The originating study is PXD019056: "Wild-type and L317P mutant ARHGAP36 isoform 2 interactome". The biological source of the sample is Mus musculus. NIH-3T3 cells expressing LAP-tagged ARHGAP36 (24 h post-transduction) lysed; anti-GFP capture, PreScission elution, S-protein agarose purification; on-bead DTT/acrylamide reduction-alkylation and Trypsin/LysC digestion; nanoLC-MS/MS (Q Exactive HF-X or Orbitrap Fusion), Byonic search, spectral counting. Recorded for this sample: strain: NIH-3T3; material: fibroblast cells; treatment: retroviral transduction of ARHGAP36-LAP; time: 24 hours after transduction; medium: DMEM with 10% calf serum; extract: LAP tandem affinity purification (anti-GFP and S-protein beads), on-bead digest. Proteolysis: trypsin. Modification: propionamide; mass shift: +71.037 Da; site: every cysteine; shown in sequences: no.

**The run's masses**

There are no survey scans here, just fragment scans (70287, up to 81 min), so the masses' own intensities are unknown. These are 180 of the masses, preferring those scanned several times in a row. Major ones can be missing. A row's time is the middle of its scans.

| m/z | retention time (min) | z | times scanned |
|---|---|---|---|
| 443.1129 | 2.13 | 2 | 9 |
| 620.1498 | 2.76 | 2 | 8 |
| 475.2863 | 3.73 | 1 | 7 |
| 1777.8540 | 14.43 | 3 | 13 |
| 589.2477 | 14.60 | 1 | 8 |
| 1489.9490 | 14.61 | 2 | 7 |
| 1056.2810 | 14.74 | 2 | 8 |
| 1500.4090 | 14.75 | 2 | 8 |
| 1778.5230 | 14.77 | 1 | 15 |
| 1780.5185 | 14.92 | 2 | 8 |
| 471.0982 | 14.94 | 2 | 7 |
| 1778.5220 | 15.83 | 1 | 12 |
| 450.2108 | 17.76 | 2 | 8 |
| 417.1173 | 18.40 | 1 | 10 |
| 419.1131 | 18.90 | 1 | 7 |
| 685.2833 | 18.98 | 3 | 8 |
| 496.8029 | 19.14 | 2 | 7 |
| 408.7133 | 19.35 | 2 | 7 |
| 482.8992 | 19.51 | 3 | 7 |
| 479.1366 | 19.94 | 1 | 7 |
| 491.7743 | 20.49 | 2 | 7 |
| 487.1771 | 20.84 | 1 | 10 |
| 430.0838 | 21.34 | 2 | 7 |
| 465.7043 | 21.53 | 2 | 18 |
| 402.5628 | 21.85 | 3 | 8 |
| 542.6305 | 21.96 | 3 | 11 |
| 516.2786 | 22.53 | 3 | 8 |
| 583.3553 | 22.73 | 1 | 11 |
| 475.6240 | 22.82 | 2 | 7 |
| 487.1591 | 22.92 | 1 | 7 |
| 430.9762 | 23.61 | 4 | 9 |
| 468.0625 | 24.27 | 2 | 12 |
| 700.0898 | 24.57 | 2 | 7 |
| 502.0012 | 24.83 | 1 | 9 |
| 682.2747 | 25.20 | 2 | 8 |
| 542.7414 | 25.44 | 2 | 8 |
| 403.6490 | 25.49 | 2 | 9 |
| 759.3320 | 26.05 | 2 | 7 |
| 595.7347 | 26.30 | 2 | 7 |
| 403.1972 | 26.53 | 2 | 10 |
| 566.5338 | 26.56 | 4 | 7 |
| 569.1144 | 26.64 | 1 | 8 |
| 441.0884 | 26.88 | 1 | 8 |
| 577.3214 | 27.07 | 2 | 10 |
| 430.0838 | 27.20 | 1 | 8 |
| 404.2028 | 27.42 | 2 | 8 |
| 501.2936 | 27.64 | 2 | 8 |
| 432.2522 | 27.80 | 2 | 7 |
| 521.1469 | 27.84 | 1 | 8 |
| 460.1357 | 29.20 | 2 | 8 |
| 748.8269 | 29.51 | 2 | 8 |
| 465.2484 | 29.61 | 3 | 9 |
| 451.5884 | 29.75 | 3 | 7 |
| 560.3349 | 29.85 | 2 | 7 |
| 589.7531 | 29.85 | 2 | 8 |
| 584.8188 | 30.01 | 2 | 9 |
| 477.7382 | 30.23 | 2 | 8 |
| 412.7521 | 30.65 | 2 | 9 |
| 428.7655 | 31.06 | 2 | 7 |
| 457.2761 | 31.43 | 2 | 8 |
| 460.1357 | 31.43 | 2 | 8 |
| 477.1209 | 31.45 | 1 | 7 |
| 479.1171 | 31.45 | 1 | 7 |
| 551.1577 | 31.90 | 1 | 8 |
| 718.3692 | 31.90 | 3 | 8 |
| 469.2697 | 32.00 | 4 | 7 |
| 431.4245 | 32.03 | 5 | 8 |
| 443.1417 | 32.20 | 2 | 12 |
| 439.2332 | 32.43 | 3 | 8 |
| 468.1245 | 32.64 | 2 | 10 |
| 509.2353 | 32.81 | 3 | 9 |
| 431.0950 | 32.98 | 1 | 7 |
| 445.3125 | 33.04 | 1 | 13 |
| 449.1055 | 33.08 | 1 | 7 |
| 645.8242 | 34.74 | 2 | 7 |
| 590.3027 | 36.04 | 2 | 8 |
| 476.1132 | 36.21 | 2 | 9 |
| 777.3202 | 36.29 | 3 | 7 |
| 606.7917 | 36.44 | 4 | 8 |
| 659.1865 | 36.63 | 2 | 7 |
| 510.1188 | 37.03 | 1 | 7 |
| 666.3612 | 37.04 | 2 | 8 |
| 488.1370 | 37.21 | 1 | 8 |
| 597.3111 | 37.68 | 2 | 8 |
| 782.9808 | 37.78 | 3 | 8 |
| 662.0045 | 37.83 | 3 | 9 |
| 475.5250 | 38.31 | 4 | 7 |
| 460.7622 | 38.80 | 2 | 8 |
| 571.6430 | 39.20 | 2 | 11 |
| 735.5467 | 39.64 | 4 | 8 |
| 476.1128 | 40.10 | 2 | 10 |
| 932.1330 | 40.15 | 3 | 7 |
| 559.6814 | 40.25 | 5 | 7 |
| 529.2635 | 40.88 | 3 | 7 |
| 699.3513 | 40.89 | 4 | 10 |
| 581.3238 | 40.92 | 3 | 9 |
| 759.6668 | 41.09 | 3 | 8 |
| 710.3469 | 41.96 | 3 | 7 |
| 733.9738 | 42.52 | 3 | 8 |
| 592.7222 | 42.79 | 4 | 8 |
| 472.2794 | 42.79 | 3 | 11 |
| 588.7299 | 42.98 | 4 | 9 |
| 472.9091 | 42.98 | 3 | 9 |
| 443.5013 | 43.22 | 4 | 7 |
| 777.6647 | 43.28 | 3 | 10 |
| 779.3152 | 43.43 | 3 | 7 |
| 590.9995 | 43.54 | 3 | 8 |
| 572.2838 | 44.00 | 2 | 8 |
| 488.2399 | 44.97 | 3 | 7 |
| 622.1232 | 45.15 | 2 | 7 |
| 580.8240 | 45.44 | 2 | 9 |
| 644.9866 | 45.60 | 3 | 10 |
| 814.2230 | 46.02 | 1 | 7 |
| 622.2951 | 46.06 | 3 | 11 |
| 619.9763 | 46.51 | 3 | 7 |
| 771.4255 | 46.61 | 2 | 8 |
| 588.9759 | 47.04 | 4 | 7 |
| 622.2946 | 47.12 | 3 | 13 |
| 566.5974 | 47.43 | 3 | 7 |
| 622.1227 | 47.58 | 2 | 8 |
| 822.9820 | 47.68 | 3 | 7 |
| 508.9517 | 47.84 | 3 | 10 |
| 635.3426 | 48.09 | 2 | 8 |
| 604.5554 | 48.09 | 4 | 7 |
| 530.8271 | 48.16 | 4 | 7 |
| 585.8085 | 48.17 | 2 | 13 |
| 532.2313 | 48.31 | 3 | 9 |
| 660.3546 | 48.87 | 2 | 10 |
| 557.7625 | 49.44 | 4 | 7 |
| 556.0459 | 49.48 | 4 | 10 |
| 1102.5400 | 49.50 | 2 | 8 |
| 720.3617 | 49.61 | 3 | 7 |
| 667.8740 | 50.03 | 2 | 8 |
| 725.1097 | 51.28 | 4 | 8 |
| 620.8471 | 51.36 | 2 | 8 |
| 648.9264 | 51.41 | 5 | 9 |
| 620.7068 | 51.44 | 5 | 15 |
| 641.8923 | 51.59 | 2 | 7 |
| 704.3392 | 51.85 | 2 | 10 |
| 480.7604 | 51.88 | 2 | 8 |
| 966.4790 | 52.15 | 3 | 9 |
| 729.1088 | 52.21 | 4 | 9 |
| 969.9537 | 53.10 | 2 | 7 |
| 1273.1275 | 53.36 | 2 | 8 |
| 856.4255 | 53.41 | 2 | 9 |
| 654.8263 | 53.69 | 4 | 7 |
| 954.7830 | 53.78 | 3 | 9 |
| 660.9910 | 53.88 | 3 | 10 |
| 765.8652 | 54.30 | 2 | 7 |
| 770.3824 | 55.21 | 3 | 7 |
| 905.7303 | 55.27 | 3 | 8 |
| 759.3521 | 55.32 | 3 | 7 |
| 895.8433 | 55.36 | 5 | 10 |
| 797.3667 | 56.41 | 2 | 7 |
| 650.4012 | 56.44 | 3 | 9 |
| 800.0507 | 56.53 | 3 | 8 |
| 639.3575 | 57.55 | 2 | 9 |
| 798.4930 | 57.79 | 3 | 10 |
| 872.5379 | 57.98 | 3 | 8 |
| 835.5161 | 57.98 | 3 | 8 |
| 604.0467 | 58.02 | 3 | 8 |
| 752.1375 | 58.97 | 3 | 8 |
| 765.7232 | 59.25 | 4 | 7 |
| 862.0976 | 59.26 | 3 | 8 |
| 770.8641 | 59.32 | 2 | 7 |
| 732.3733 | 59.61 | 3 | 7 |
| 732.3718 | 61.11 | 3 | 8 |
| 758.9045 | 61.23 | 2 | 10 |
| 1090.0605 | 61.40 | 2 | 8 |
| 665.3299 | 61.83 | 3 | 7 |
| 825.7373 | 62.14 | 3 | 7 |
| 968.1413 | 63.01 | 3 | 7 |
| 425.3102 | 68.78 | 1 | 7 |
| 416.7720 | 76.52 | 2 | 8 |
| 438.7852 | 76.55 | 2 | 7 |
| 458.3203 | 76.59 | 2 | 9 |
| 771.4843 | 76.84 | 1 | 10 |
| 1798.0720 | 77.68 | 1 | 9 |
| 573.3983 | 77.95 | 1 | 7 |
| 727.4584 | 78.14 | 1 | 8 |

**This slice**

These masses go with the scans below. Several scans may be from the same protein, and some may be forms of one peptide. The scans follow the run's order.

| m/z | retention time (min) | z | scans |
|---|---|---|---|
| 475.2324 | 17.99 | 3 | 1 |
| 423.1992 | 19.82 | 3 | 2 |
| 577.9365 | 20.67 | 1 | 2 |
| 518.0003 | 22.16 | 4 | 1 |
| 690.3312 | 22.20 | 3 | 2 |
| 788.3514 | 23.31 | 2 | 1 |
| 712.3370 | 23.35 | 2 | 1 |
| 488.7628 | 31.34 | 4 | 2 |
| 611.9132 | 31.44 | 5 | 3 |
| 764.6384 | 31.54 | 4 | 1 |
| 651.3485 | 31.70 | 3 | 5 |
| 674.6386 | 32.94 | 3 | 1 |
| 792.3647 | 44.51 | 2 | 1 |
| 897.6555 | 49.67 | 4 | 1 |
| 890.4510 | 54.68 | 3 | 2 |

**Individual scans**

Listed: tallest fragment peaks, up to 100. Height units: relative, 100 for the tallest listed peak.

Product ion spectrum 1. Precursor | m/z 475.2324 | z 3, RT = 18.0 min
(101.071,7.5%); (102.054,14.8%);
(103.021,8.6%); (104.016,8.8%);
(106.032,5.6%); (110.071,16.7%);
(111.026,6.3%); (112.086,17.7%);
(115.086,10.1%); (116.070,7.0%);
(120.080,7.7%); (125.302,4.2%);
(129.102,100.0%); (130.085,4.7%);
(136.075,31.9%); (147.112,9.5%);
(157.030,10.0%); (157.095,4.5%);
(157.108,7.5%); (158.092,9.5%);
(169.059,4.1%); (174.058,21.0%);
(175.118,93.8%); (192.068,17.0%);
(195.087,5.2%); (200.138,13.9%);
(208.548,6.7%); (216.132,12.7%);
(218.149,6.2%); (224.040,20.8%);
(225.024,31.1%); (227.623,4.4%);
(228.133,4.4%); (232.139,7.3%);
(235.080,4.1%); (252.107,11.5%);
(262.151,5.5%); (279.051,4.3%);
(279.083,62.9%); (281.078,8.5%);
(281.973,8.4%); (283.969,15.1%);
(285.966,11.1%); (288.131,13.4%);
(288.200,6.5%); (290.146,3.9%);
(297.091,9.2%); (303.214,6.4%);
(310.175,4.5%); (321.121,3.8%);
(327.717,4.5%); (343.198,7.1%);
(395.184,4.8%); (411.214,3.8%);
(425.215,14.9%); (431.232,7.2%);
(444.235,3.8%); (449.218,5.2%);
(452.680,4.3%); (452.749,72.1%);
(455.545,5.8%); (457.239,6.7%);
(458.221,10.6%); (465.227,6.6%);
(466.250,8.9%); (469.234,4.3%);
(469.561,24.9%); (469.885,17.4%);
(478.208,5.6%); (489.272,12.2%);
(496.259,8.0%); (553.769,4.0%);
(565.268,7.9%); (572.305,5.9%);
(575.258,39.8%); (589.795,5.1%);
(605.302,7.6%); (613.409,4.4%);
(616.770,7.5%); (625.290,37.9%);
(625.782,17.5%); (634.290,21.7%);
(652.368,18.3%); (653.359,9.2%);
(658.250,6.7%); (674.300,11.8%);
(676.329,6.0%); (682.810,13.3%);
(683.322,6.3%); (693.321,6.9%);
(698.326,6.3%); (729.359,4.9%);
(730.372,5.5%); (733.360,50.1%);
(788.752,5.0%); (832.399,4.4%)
Sequence: RSFSSQRPGMDR
P(correct): 99%
Other candidates: none found
Protein: Protein PRRC2A (Prrc2a, Q7TSC1)
Assignments: {"imm. Q": 101.071, "imm. R-NH3": 112.086, "imm. F": 120.080, "y1-H2O": 157.108, "y1-NH3": 158.092, "y1": 175.118, "y5^2": 288.131, "y2": 290.146, "b7^2": 425.215, "b8-NH3^2": 465.227, "parent-H2O^3": 469.234, "parent-NH3^3": 469.561, "y4": 478.208, "b5": 565.268, "y5": 575.258, "b11-NH3^2": 616.770, "b11^2": 625.290, "y11-NH3^2": 625.782, "y11^2": 634.290, "b6": 693.321, "b7-NH3": 832.399}

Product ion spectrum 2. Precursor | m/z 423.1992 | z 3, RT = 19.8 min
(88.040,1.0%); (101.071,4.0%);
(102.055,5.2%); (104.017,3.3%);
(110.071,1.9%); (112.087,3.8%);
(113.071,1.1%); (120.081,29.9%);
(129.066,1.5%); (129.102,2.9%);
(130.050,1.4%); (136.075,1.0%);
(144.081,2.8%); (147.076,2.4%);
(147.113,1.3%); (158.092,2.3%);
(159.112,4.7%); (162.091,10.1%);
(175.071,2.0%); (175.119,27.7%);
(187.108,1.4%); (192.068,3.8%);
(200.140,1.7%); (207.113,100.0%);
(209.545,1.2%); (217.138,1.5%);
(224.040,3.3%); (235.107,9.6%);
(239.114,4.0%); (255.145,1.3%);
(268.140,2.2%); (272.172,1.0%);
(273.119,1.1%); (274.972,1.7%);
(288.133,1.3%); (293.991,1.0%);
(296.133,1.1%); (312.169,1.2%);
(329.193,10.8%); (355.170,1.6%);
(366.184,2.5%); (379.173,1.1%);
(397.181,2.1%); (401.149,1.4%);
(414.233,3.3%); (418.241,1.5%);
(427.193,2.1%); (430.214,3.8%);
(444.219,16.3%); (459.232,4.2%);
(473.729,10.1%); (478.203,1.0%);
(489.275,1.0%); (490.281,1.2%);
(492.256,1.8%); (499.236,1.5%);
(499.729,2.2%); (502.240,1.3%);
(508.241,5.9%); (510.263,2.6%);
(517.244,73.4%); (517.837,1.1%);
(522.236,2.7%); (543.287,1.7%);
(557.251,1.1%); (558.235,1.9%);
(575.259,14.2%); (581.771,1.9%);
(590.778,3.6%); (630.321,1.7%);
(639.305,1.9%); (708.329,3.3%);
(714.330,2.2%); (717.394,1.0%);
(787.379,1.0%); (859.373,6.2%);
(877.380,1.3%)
Compared with scan 1, the neutral mass is about 156.10 Da lighter. Recurring here: that scan's y1, y4, y5 and y5^2.
Sequence: SFSSQRPGMDR
P(correct): 99%
Other candidates: none found
Protein: Protein PRRC2A (Prrc2a, Q7TSC1)
Assignments: {"imm. D": 88.040, "imm. Q": 101.071, "imm. R-NH3": 112.087, "imm. F": 120.081, "internal-SS-CO": 147.076, "y1-NH3": 158.092, "internal-SS": 175.071, "y1": 175.119, "a2": 207.113, "b2": 235.107, "y2-NH3": 273.119, "y5^2": 288.133, "y6^2": 366.184, "internal-PGMD": 401.149, "y7^2": 430.214, "internal-SSQR": 459.232, "y8^2": 473.729, "y4": 478.203, "y9-H2O^2": 508.241, "y9^2": 517.244, "y5-H2O": 557.251, "y5-NH3": 558.235, "y5": 575.259, "y10-H2O^2": 581.771, "y10^2": 590.778, "y6-NH3": 714.330}
Another precursor seems to contribute: THGTLESVNGPR, 3+, precursor 423.22. Ions: b2 239.114, y2 272.172, b3 296.133, y3 329.193, b4 397.181, b5 510.263, b6 639.305

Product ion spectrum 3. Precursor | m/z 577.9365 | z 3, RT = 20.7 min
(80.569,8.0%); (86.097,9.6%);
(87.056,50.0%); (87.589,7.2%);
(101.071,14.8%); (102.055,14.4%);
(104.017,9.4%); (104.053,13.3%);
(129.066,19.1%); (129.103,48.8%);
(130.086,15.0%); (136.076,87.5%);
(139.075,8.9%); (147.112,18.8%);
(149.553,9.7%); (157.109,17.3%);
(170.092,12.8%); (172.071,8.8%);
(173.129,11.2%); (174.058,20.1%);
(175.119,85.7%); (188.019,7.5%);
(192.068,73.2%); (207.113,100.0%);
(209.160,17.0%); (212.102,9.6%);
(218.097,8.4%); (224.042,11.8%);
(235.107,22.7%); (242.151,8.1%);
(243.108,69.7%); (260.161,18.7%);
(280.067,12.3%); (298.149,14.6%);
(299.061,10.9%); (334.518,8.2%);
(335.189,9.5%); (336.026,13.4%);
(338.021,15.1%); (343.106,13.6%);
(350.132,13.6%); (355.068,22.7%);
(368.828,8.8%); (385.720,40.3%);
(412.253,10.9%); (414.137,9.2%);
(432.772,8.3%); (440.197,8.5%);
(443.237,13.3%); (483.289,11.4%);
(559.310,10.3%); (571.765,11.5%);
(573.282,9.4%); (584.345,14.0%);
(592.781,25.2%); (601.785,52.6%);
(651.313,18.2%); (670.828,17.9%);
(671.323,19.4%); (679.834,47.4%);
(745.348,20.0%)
Sequence: AGNMGVGMEDGERPRR
P(correct): 99%
Other candidates: none found
Protein: Protein PRRC2A (Prrc2a, Q7TSC1)
Assignments: {"imm. N": 87.056, "a2": 101.071, "imm. E": 102.055, "imm. M": 104.053, "b2": 129.066, "y1-H2O": 157.109, "y1": 175.119, "b3": 243.108, "y6^2": 385.720, "b5-NH3": 414.137, "y7^2": 443.237, "y9^2": 573.282, "y10-H2O^2": 592.781, "y10^2": 601.785, "y11^2": 651.313, "y12-H2O^2": 670.828, "y12-NH3^2": 671.323, "y12^2": 679.834, "y13^2": 745.348}

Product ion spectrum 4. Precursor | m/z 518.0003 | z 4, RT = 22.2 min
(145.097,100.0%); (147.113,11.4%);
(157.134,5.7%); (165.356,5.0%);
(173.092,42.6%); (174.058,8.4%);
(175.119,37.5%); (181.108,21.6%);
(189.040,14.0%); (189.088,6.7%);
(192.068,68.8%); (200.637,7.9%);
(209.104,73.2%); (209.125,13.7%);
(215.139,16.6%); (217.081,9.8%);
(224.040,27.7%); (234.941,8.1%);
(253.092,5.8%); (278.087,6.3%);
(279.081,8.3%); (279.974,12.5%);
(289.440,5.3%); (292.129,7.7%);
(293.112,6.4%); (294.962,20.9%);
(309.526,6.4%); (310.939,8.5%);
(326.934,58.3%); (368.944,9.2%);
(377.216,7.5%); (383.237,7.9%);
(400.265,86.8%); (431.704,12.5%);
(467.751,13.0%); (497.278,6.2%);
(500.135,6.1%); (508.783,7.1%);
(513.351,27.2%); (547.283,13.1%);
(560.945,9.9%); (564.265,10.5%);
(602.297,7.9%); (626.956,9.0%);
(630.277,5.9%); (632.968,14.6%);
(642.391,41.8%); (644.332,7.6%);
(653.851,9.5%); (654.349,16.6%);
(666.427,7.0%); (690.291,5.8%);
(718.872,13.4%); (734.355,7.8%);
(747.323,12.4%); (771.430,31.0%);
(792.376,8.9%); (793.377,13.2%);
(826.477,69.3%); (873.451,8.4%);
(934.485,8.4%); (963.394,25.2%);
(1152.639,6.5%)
Sequence: TASETRSEGSEYEEIPKR
P(correct): 99%
Other candidates: none found
Protein: Protein PRRC2A (Prrc2a, Q7TSC1)
Assignments: {"a2": 145.097, "b2": 173.092, "y1": 175.119, "y3^2": 200.637, "y6-H2O^2": 377.216, "y3-NH3": 383.237, "y3": 400.265, "b8^2": 431.704, "y7^2": 467.751, "y4": 513.351, "y14^3": 560.945, "y16^3": 632.968, "y5": 642.391, "y6": 771.430, "y7": 934.485}

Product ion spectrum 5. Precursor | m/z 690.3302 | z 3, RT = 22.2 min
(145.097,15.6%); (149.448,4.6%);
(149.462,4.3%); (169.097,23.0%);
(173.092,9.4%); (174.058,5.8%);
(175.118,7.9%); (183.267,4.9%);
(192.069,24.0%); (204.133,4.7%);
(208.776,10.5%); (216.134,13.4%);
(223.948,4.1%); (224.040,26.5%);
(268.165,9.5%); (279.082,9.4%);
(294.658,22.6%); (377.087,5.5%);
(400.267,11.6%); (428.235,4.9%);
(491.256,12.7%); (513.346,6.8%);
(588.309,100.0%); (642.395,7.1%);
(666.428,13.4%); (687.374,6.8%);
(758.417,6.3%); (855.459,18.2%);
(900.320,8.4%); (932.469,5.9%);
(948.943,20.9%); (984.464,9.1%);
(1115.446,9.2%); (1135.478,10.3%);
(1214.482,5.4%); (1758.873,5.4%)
Same neutral mass as scan 4, at another charge and at about the same time. Shared peaks include that scan's b2, y1, y3, y4 and y5.
Sequence: TASETRSEGSEYEEIPKR
P(correct): 90%
Other candidates: none found
Protein: Protein PRRC2A (Prrc2a, Q7TSC1)
Assignments: {"a2": 145.097, "b2": 173.092, "y1": 175.118, "y3": 400.267, "y4": 513.346, "y5": 642.395, "y16^2": 948.943, "y17^2": 984.464, "b11": 1135.478}

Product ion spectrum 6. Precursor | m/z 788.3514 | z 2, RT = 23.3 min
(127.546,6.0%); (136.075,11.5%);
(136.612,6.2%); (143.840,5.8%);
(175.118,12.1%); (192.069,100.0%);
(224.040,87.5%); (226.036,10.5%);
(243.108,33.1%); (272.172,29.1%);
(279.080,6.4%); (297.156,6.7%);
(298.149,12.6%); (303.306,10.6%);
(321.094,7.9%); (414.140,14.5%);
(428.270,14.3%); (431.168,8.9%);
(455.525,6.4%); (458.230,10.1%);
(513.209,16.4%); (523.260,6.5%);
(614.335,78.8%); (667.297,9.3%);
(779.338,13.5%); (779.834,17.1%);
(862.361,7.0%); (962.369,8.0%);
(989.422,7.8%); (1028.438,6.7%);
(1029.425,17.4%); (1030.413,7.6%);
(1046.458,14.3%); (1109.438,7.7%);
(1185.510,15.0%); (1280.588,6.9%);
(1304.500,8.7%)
Relative to scan 3, this peptide measures about 156.10 Da lighter. Shared peaks include scan 3's b3 and y1. Moved by the same mass, divided by the ion's charge: scan 3's y13^2 to 667.297 (y12^2 here).
Sequence: AGNMGVGMEDGERPR
P(correct): 99%
Other candidates: none found
Protein: Protein PRRC2A (Prrc2a, Q7TSC1)
Assignments: {"y1": 175.118, "b3": 243.108, "y2": 272.172, "b5-NH3": 414.140, "y3": 428.270, "b5": 431.168, "b6-NH3": 513.209, "y5": 614.335, "y12^2": 667.297, "parent-H2O^2": 779.338, "parent-NH3^2": 779.834, "b10": 962.369, "y9-H2O": 1028.438, "y9-NH3": 1029.425, "y9": 1046.458, "y11-NH3": 1185.510}

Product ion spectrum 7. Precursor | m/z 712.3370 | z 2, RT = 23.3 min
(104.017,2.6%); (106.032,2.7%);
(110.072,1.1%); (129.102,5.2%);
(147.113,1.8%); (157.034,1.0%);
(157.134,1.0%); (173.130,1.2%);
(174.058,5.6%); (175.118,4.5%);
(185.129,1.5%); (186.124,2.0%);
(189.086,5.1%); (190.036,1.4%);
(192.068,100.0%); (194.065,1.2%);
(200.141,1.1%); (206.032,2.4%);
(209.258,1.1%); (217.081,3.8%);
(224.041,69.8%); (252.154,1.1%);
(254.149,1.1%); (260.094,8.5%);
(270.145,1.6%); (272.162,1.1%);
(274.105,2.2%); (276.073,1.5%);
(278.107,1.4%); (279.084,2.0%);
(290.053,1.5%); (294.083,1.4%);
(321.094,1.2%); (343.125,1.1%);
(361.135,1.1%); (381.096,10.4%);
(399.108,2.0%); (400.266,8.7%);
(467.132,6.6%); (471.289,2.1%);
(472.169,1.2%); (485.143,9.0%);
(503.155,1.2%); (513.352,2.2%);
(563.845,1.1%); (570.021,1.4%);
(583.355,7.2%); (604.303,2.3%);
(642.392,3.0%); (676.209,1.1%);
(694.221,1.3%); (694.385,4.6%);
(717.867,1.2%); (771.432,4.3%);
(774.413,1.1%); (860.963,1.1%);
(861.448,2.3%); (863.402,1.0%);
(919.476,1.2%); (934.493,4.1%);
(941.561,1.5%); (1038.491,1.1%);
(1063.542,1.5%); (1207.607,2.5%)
Sequence: SEGSEYEEIPKR
P(correct): 45%
Other candidates: SEGSEYEELPKR - 45%
Protein: Protein PRRC2A (Prrc2a, Q7TSC1)
Assignments under the best match: {"y1": 175.118, "a2": 189.086, "b2": 217.081, "b3": 274.105, "b4-H2O": 343.125, "b4": 361.135, "y3": 400.266, "b5-H2O": 472.169, "y4": 513.352, "y10^2": 604.303, "y5": 642.392, "y6": 771.432, "y7": 934.493, "y8": 1063.542, "y10": 1207.607}

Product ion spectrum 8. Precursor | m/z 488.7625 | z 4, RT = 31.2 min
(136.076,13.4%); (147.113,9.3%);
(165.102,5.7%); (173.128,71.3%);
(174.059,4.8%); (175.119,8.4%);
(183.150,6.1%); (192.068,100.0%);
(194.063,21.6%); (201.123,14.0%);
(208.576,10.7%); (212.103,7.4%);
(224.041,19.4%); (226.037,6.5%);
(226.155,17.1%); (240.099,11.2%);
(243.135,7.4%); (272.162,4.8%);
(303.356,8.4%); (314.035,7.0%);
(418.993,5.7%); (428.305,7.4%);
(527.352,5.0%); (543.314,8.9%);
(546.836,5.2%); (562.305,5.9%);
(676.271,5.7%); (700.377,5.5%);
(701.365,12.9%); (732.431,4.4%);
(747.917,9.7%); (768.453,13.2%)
Sequence: SLEQGDETPKVPKPDALK
P(correct): 90%
Other candidates: none found
Protein: Protein PRRC2A (Prrc2a, Q7TSC1)
Assignments: {"y1": 147.113, "a2": 173.128, "b2": 201.123, "y5^2": 272.162, "y5": 543.314, "y10^2": 546.836, "y14^2": 747.917, "y7": 768.453}

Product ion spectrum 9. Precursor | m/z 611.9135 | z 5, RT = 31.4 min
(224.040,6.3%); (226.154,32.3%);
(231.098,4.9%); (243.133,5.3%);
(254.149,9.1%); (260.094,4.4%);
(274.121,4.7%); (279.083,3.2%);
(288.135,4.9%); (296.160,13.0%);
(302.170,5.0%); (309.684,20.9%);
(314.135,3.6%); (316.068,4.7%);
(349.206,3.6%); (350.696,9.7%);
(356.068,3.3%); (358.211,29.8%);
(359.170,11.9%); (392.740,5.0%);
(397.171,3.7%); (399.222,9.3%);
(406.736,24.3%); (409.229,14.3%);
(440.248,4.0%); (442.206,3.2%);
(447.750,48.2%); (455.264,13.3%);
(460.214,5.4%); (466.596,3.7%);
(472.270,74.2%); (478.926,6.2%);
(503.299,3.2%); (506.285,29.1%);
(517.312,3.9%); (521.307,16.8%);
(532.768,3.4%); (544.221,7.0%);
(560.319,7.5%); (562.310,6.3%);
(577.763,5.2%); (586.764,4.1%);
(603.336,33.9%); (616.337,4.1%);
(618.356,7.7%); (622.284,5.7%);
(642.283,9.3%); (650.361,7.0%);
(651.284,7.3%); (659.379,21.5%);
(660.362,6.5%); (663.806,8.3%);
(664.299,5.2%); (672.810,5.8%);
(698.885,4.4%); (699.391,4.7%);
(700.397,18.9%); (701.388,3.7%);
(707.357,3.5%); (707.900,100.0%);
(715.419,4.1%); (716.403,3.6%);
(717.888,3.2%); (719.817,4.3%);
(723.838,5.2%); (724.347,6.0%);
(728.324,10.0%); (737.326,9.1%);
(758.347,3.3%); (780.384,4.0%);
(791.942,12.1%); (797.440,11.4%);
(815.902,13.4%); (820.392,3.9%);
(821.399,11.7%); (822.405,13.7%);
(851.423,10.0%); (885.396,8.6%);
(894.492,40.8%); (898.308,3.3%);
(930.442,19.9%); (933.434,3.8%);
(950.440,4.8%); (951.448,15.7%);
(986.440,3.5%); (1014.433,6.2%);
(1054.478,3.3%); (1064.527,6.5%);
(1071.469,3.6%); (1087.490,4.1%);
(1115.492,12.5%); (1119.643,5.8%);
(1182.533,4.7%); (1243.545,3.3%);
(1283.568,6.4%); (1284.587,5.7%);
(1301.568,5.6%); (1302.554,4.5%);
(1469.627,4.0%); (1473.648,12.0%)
Sequence: TAWTENARPSETEPAPPTPKPPPPPPHR
P(correct): 99%
Other candidates: none found
Protein: Protein PRRC2A (Prrc2a, Q7TSC1)
Assignments: {"internal-PK": 226.154, "internal-TE": 231.098, "internal-WT": 288.135, "internal-PPT": 296.160, "y5^2": 302.170, "internal-PSE": 314.135, "y6^2": 350.696, "b3": 359.170, "y7^2": 399.222, "y3": 409.229, "b4-H2O": 442.206, "y8^2": 447.750, "b4": 460.214, "y13^3": 472.270, "y4": 506.285, "internal-PKPPP": 517.312, "internal-PPTPK": 521.307, "internal-PSETE": 544.221, "y10^2": 560.319, "y5": 603.336, "internal-PPTPKP": 618.356, "b11^2": 622.284, "y12-H2O^2": 650.361, "y12^2": 659.379, "b12-H2O^2": 663.806, "b12-NH3^2": 664.299, "b12^2": 672.810, "y13-H2O^2": 698.885, "y13-NH3^2": 699.391, "y6": 700.397, "y13^2": 707.900, "b13-H2O^2": 728.324, "b13^2": 737.326, "y15^2": 791.942, "y7": 797.440, "y8": 894.492, "b8": 930.442, "y10": 1119.643, "b13": 1473.648}

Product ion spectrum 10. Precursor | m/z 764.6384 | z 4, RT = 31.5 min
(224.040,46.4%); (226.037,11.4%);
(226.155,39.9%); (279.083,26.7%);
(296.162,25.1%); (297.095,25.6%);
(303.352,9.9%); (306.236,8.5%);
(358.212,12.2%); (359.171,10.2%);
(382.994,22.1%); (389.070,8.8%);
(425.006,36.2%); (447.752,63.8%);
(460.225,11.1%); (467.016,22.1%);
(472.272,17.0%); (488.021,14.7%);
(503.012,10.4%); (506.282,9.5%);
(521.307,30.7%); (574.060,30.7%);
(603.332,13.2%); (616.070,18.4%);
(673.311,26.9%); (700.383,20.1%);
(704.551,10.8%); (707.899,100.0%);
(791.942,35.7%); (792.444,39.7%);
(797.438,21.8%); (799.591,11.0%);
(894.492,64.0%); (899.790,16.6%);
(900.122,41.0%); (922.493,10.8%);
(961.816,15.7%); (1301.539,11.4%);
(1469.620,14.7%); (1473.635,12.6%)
The same neutral mass as scan 9, in a different charge state and at about the same time. Shared peaks include that scan's y5, y6, y7, y8, y8^2, y13^2, y13^3 and y15^2.
Sequence: TAWTENARPSETEPAPPTPKPPPPPPHR
P(correct): 90%
Other candidates: none found
Protein: Protein PRRC2A (Prrc2a, Q7TSC1)
Assignments: {"internal-PK": 226.155, "internal-PPT": 296.162, "b3": 359.171, "y8^2": 447.752, "b4": 460.225, "y13^3": 472.272, "y4": 506.282, "internal-PPTPK": 521.307, "y5": 603.332, "y6": 700.383, "y13^2": 707.899, "y15^2": 791.942, "y15^2 M+1": 792.444, "y7": 797.438, "y8": 894.492, "y25^3": 899.790, "y25^3 M+1": 900.122, "y26^3": 961.816, "b13": 1473.635}

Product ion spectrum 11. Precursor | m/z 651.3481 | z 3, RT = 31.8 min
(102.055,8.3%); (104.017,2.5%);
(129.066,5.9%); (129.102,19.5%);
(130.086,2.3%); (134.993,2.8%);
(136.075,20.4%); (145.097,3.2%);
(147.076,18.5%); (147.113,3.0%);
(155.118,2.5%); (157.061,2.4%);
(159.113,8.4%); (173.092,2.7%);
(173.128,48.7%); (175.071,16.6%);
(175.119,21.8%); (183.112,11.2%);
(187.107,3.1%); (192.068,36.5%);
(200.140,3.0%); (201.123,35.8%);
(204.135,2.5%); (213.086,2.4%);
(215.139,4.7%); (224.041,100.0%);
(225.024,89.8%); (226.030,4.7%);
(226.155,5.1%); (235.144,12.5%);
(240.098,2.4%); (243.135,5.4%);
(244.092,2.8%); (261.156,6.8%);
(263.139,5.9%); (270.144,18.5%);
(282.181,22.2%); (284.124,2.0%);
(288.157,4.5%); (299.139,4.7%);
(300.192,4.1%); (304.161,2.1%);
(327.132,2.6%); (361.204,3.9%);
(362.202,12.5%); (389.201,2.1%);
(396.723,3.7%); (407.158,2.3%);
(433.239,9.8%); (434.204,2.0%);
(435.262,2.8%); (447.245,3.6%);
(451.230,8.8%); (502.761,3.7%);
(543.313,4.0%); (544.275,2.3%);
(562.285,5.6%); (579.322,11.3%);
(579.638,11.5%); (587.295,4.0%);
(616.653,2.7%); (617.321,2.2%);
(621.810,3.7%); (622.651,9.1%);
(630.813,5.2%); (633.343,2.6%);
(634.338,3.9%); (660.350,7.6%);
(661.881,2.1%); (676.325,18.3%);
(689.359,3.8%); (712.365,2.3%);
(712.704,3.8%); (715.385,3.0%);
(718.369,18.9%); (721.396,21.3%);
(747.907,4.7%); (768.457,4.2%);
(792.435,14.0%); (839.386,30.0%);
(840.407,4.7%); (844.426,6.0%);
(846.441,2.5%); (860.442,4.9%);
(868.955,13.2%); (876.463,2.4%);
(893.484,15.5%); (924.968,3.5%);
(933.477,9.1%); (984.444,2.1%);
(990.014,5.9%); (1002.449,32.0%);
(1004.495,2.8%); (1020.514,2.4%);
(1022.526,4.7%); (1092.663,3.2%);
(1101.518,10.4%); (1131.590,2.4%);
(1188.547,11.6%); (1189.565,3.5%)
Same neutral mass as scan 8, at another charge. The peaks in common include scan 8's b2, y1, y5, y7 and y14^2.
Sequence: SLEQGDETPKVPKPDALK
P(correct): 90%
Other candidates: none found
Protein: Protein PRRC2A (Prrc2a, Q7TSC1)
Assignments: {"imm. E": 102.055, "y1-H2O": 129.102, "y1-NH3": 130.086, "y1": 147.113, "a2": 173.128, "b2-H2O": 183.112, "b2": 201.123, "y5": 543.313, "y12^2": 661.881, "y14^2": 747.907, "y7": 768.457, "y16^2": 876.463, "y10": 1092.663}
Another precursor seems to contribute: ISVYYNEATGGK, 2+, precursor 651.32. Ions: y2 204.135, y3 261.156, b3 300.192, y4 362.202, y5 433.239, y6 562.285, y7 676.325, y8 839.386, y9 1002.449, y10 1101.518, y11 1188.547

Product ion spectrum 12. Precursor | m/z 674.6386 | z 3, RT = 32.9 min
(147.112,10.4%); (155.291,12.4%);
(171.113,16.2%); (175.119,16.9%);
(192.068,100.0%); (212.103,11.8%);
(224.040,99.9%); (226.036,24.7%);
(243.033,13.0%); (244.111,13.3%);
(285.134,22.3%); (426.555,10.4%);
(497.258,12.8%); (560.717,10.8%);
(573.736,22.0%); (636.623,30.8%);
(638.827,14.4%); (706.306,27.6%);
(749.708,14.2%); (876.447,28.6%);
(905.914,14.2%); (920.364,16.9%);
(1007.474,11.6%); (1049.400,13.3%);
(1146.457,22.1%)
Sequence: GGPPCKPPAPEDEDEAWR
P(correct): 90%
Other candidates: none found
Protein: Protein PRRC2A (Prrc2a, Q7TSC1)
Assignments: {"y1": 175.119, "b3": 212.103, "y9^2": 573.736, "y16^3": 636.623, "y12^2": 706.306, "b9": 876.447, "y15^2": 905.914, "y7": 920.364, "y8": 1049.400, "y9": 1146.457}

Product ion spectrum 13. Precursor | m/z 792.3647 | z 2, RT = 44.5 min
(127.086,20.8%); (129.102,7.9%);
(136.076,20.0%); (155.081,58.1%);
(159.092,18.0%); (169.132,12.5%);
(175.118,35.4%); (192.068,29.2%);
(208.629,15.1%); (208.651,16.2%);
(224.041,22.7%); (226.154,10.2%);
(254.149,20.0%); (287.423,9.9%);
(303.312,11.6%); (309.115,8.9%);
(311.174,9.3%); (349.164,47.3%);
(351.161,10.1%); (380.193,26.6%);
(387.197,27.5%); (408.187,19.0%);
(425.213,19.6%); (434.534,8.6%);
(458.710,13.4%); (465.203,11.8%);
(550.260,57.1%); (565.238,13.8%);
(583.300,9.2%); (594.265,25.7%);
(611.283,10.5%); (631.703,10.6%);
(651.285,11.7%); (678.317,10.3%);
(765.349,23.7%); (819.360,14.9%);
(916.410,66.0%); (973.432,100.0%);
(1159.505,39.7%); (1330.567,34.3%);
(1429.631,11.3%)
Sequence: GPVGNWGPPGDYPDR
P(correct): 99%
Other candidates: none found
Protein: Protein PRRC2A (Prrc2a, Q7TSC1)
Assignments: {"a2": 127.086, "imm. Y": 136.076, "b2": 155.081, "imm. W": 159.092, "y1": 175.118, "a3": 226.154, "b3": 254.149, "b4": 311.174, "y3": 387.197, "b5-NH3": 408.187, "b5": 425.213, "y8^2": 458.710, "y4": 550.260, "a6": 583.300, "b6-NH3": 594.265, "b6": 611.283, "b7-NH3": 651.285, "y7": 819.360, "y8": 916.410, "y9": 973.432, "y10": 1159.505, "y12": 1330.567, "y13": 1429.631}

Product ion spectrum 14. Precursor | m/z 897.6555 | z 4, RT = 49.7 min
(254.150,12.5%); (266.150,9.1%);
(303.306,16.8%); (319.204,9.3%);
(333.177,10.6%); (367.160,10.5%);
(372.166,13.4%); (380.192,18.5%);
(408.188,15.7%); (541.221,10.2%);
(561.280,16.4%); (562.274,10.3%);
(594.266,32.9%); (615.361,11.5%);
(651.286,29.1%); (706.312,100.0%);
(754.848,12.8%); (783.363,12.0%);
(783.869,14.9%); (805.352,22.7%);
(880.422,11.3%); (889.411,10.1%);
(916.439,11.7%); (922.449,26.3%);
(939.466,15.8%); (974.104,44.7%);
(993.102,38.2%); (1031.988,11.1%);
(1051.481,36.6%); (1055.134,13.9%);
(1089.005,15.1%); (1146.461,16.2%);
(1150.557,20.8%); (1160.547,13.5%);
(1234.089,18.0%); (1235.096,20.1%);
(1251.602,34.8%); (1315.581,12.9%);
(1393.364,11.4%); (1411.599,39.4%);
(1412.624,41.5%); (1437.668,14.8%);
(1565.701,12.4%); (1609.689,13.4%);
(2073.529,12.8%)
Sequence: GPVGNWGPPGDYPDRGGPPCKPPAPEDEDEAWR with an M+1 precursor
P(correct): 55%
Other candidates: GPVGN[+0.9840]WGPPGDYPDRGGPPCKPPAPEDEDEAWR - 5%
Protein: Protein PRRC2A (Prrc2a, Q7TSC1), if the peptide is right
Assignments under the best match: {"b3": 254.150, "internal-PPA": 266.150, "internal-PPGD": 367.160, "b5-NH3": 408.188, "y4": 561.280, "b6-NH3": 594.266, "b7-NH3": 651.286, "y12^2": 706.312, "b15^2": 783.363, "b15^2 M+1": 783.869, "y6": 805.352, "y9": 1146.461, "y12": 1411.599, "b15": 1565.701}

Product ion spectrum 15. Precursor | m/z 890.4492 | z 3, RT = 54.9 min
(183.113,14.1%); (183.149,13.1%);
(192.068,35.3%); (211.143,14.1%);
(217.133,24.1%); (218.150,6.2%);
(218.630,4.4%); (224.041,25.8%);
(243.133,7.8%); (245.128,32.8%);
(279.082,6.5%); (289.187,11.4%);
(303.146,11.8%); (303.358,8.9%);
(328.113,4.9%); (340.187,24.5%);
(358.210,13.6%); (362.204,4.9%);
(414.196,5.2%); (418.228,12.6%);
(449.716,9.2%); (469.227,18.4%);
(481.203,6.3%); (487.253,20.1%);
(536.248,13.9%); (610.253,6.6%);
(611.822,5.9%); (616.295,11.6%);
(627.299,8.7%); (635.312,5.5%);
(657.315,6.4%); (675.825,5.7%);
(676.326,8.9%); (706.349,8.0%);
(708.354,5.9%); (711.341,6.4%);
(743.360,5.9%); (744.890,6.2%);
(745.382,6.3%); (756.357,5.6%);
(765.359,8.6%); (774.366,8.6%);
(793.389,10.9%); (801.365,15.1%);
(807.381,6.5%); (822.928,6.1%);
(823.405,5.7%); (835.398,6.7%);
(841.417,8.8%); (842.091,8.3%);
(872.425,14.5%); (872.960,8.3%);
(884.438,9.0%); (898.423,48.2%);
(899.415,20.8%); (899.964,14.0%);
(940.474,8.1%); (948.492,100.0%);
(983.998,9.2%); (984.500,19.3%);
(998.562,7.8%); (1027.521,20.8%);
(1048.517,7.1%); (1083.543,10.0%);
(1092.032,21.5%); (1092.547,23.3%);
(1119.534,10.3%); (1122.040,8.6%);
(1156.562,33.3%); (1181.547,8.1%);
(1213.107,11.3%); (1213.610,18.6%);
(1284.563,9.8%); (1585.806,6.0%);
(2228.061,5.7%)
Sequence: FPLEESAPPGPRPLPWPPGNDEAAK
P(correct): 99%
Other candidates: none found
Protein: Protein PRRC2A (Prrc2a, Q7TSC1)
Assignments: {"internal-PL-CO": 183.149, "internal-PL": 211.143, "a2": 217.133, "y2": 218.150, "internal-LE": 243.133, "b2": 245.128, "y3": 289.187, "internal-PLE": 340.187, "b3": 358.210, "y4": 418.228, "y9^2": 449.716, "internal-PLEE": 469.227, "internal-PPGND": 481.203, "b4": 487.253, "b5": 616.295, "internal-PLEESA": 627.299, "b14^2": 744.890, "b7-H2O": 756.357, "b7": 774.366, "y8": 801.365, "y15^2": 822.928, "parent-H2O^3": 884.438, "y9": 898.423, "y17^2": 899.964, "y18^2": 948.492, "y19^2": 983.998, "y19^2 M+1": 984.500, "y20^2": 1027.521, "y21-NH3^2": 1083.543, "y21^2": 1092.032, "y22^2": 1156.562, "y11": 1181.547, "y23^2": 1213.107, "y23^2 M+1": 1213.610, "b15": 1585.806}

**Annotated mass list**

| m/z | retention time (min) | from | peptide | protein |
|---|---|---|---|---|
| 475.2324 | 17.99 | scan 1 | RSFSSQRPGMDR | Prrc2a |
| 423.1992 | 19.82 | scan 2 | SFSSQRPGMDR | Prrc2a |
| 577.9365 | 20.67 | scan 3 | AGNMGVGMEDGERPRR | Prrc2a |
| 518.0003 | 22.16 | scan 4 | TASETRSEGSEYEEIPKR | Prrc2a |
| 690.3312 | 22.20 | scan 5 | TASETRSEGSEYEEIPKR | Prrc2a |
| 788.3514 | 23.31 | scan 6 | AGNMGVGMEDGERPR | Prrc2a |
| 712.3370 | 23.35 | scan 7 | SEGSEYEEIPKR (I or L uncertain) | Prrc2a |
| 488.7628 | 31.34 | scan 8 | SLEQGDETPKVPKPDALK | Prrc2a |
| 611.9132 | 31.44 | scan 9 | TAWTENARPSETEPAPPTPKPPPPPPHR | Prrc2a |
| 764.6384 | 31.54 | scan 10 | TAWTENARPSETEPAPPTPKPPPPPPHR | Prrc2a |
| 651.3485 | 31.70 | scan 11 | SLEQGDETPKVPKPDALK | Prrc2a |
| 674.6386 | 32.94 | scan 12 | GGPPCKPPAPEDEDEAWR | Prrc2a |
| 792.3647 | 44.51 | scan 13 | GPVGNWGPPGDYPDR | Prrc2a |
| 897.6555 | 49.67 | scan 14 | GPVGNWGPPGDYPDRGGPPCKPPAPEDEDEAWR with an M+1 precursor (uncertain) | Prrc2a, if the peptide is right |
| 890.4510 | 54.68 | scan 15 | FPLEESAPPGPRPLPWPPGNDEAAK | Prrc2a |

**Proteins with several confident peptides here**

- Scans 1, 2, 3, 4, 5, 6, 7, 8, 9, 10, 11, 12, 13 and 15: 11 peptides of Protein PRRC2A (Prrc2a, Q7TSC1). These scans cover residues 388-448, 854-878, 967-984, 1081-1098, 1222-1237 and 1379-1390 of its 2158 residues. Scan 14 may belong here too.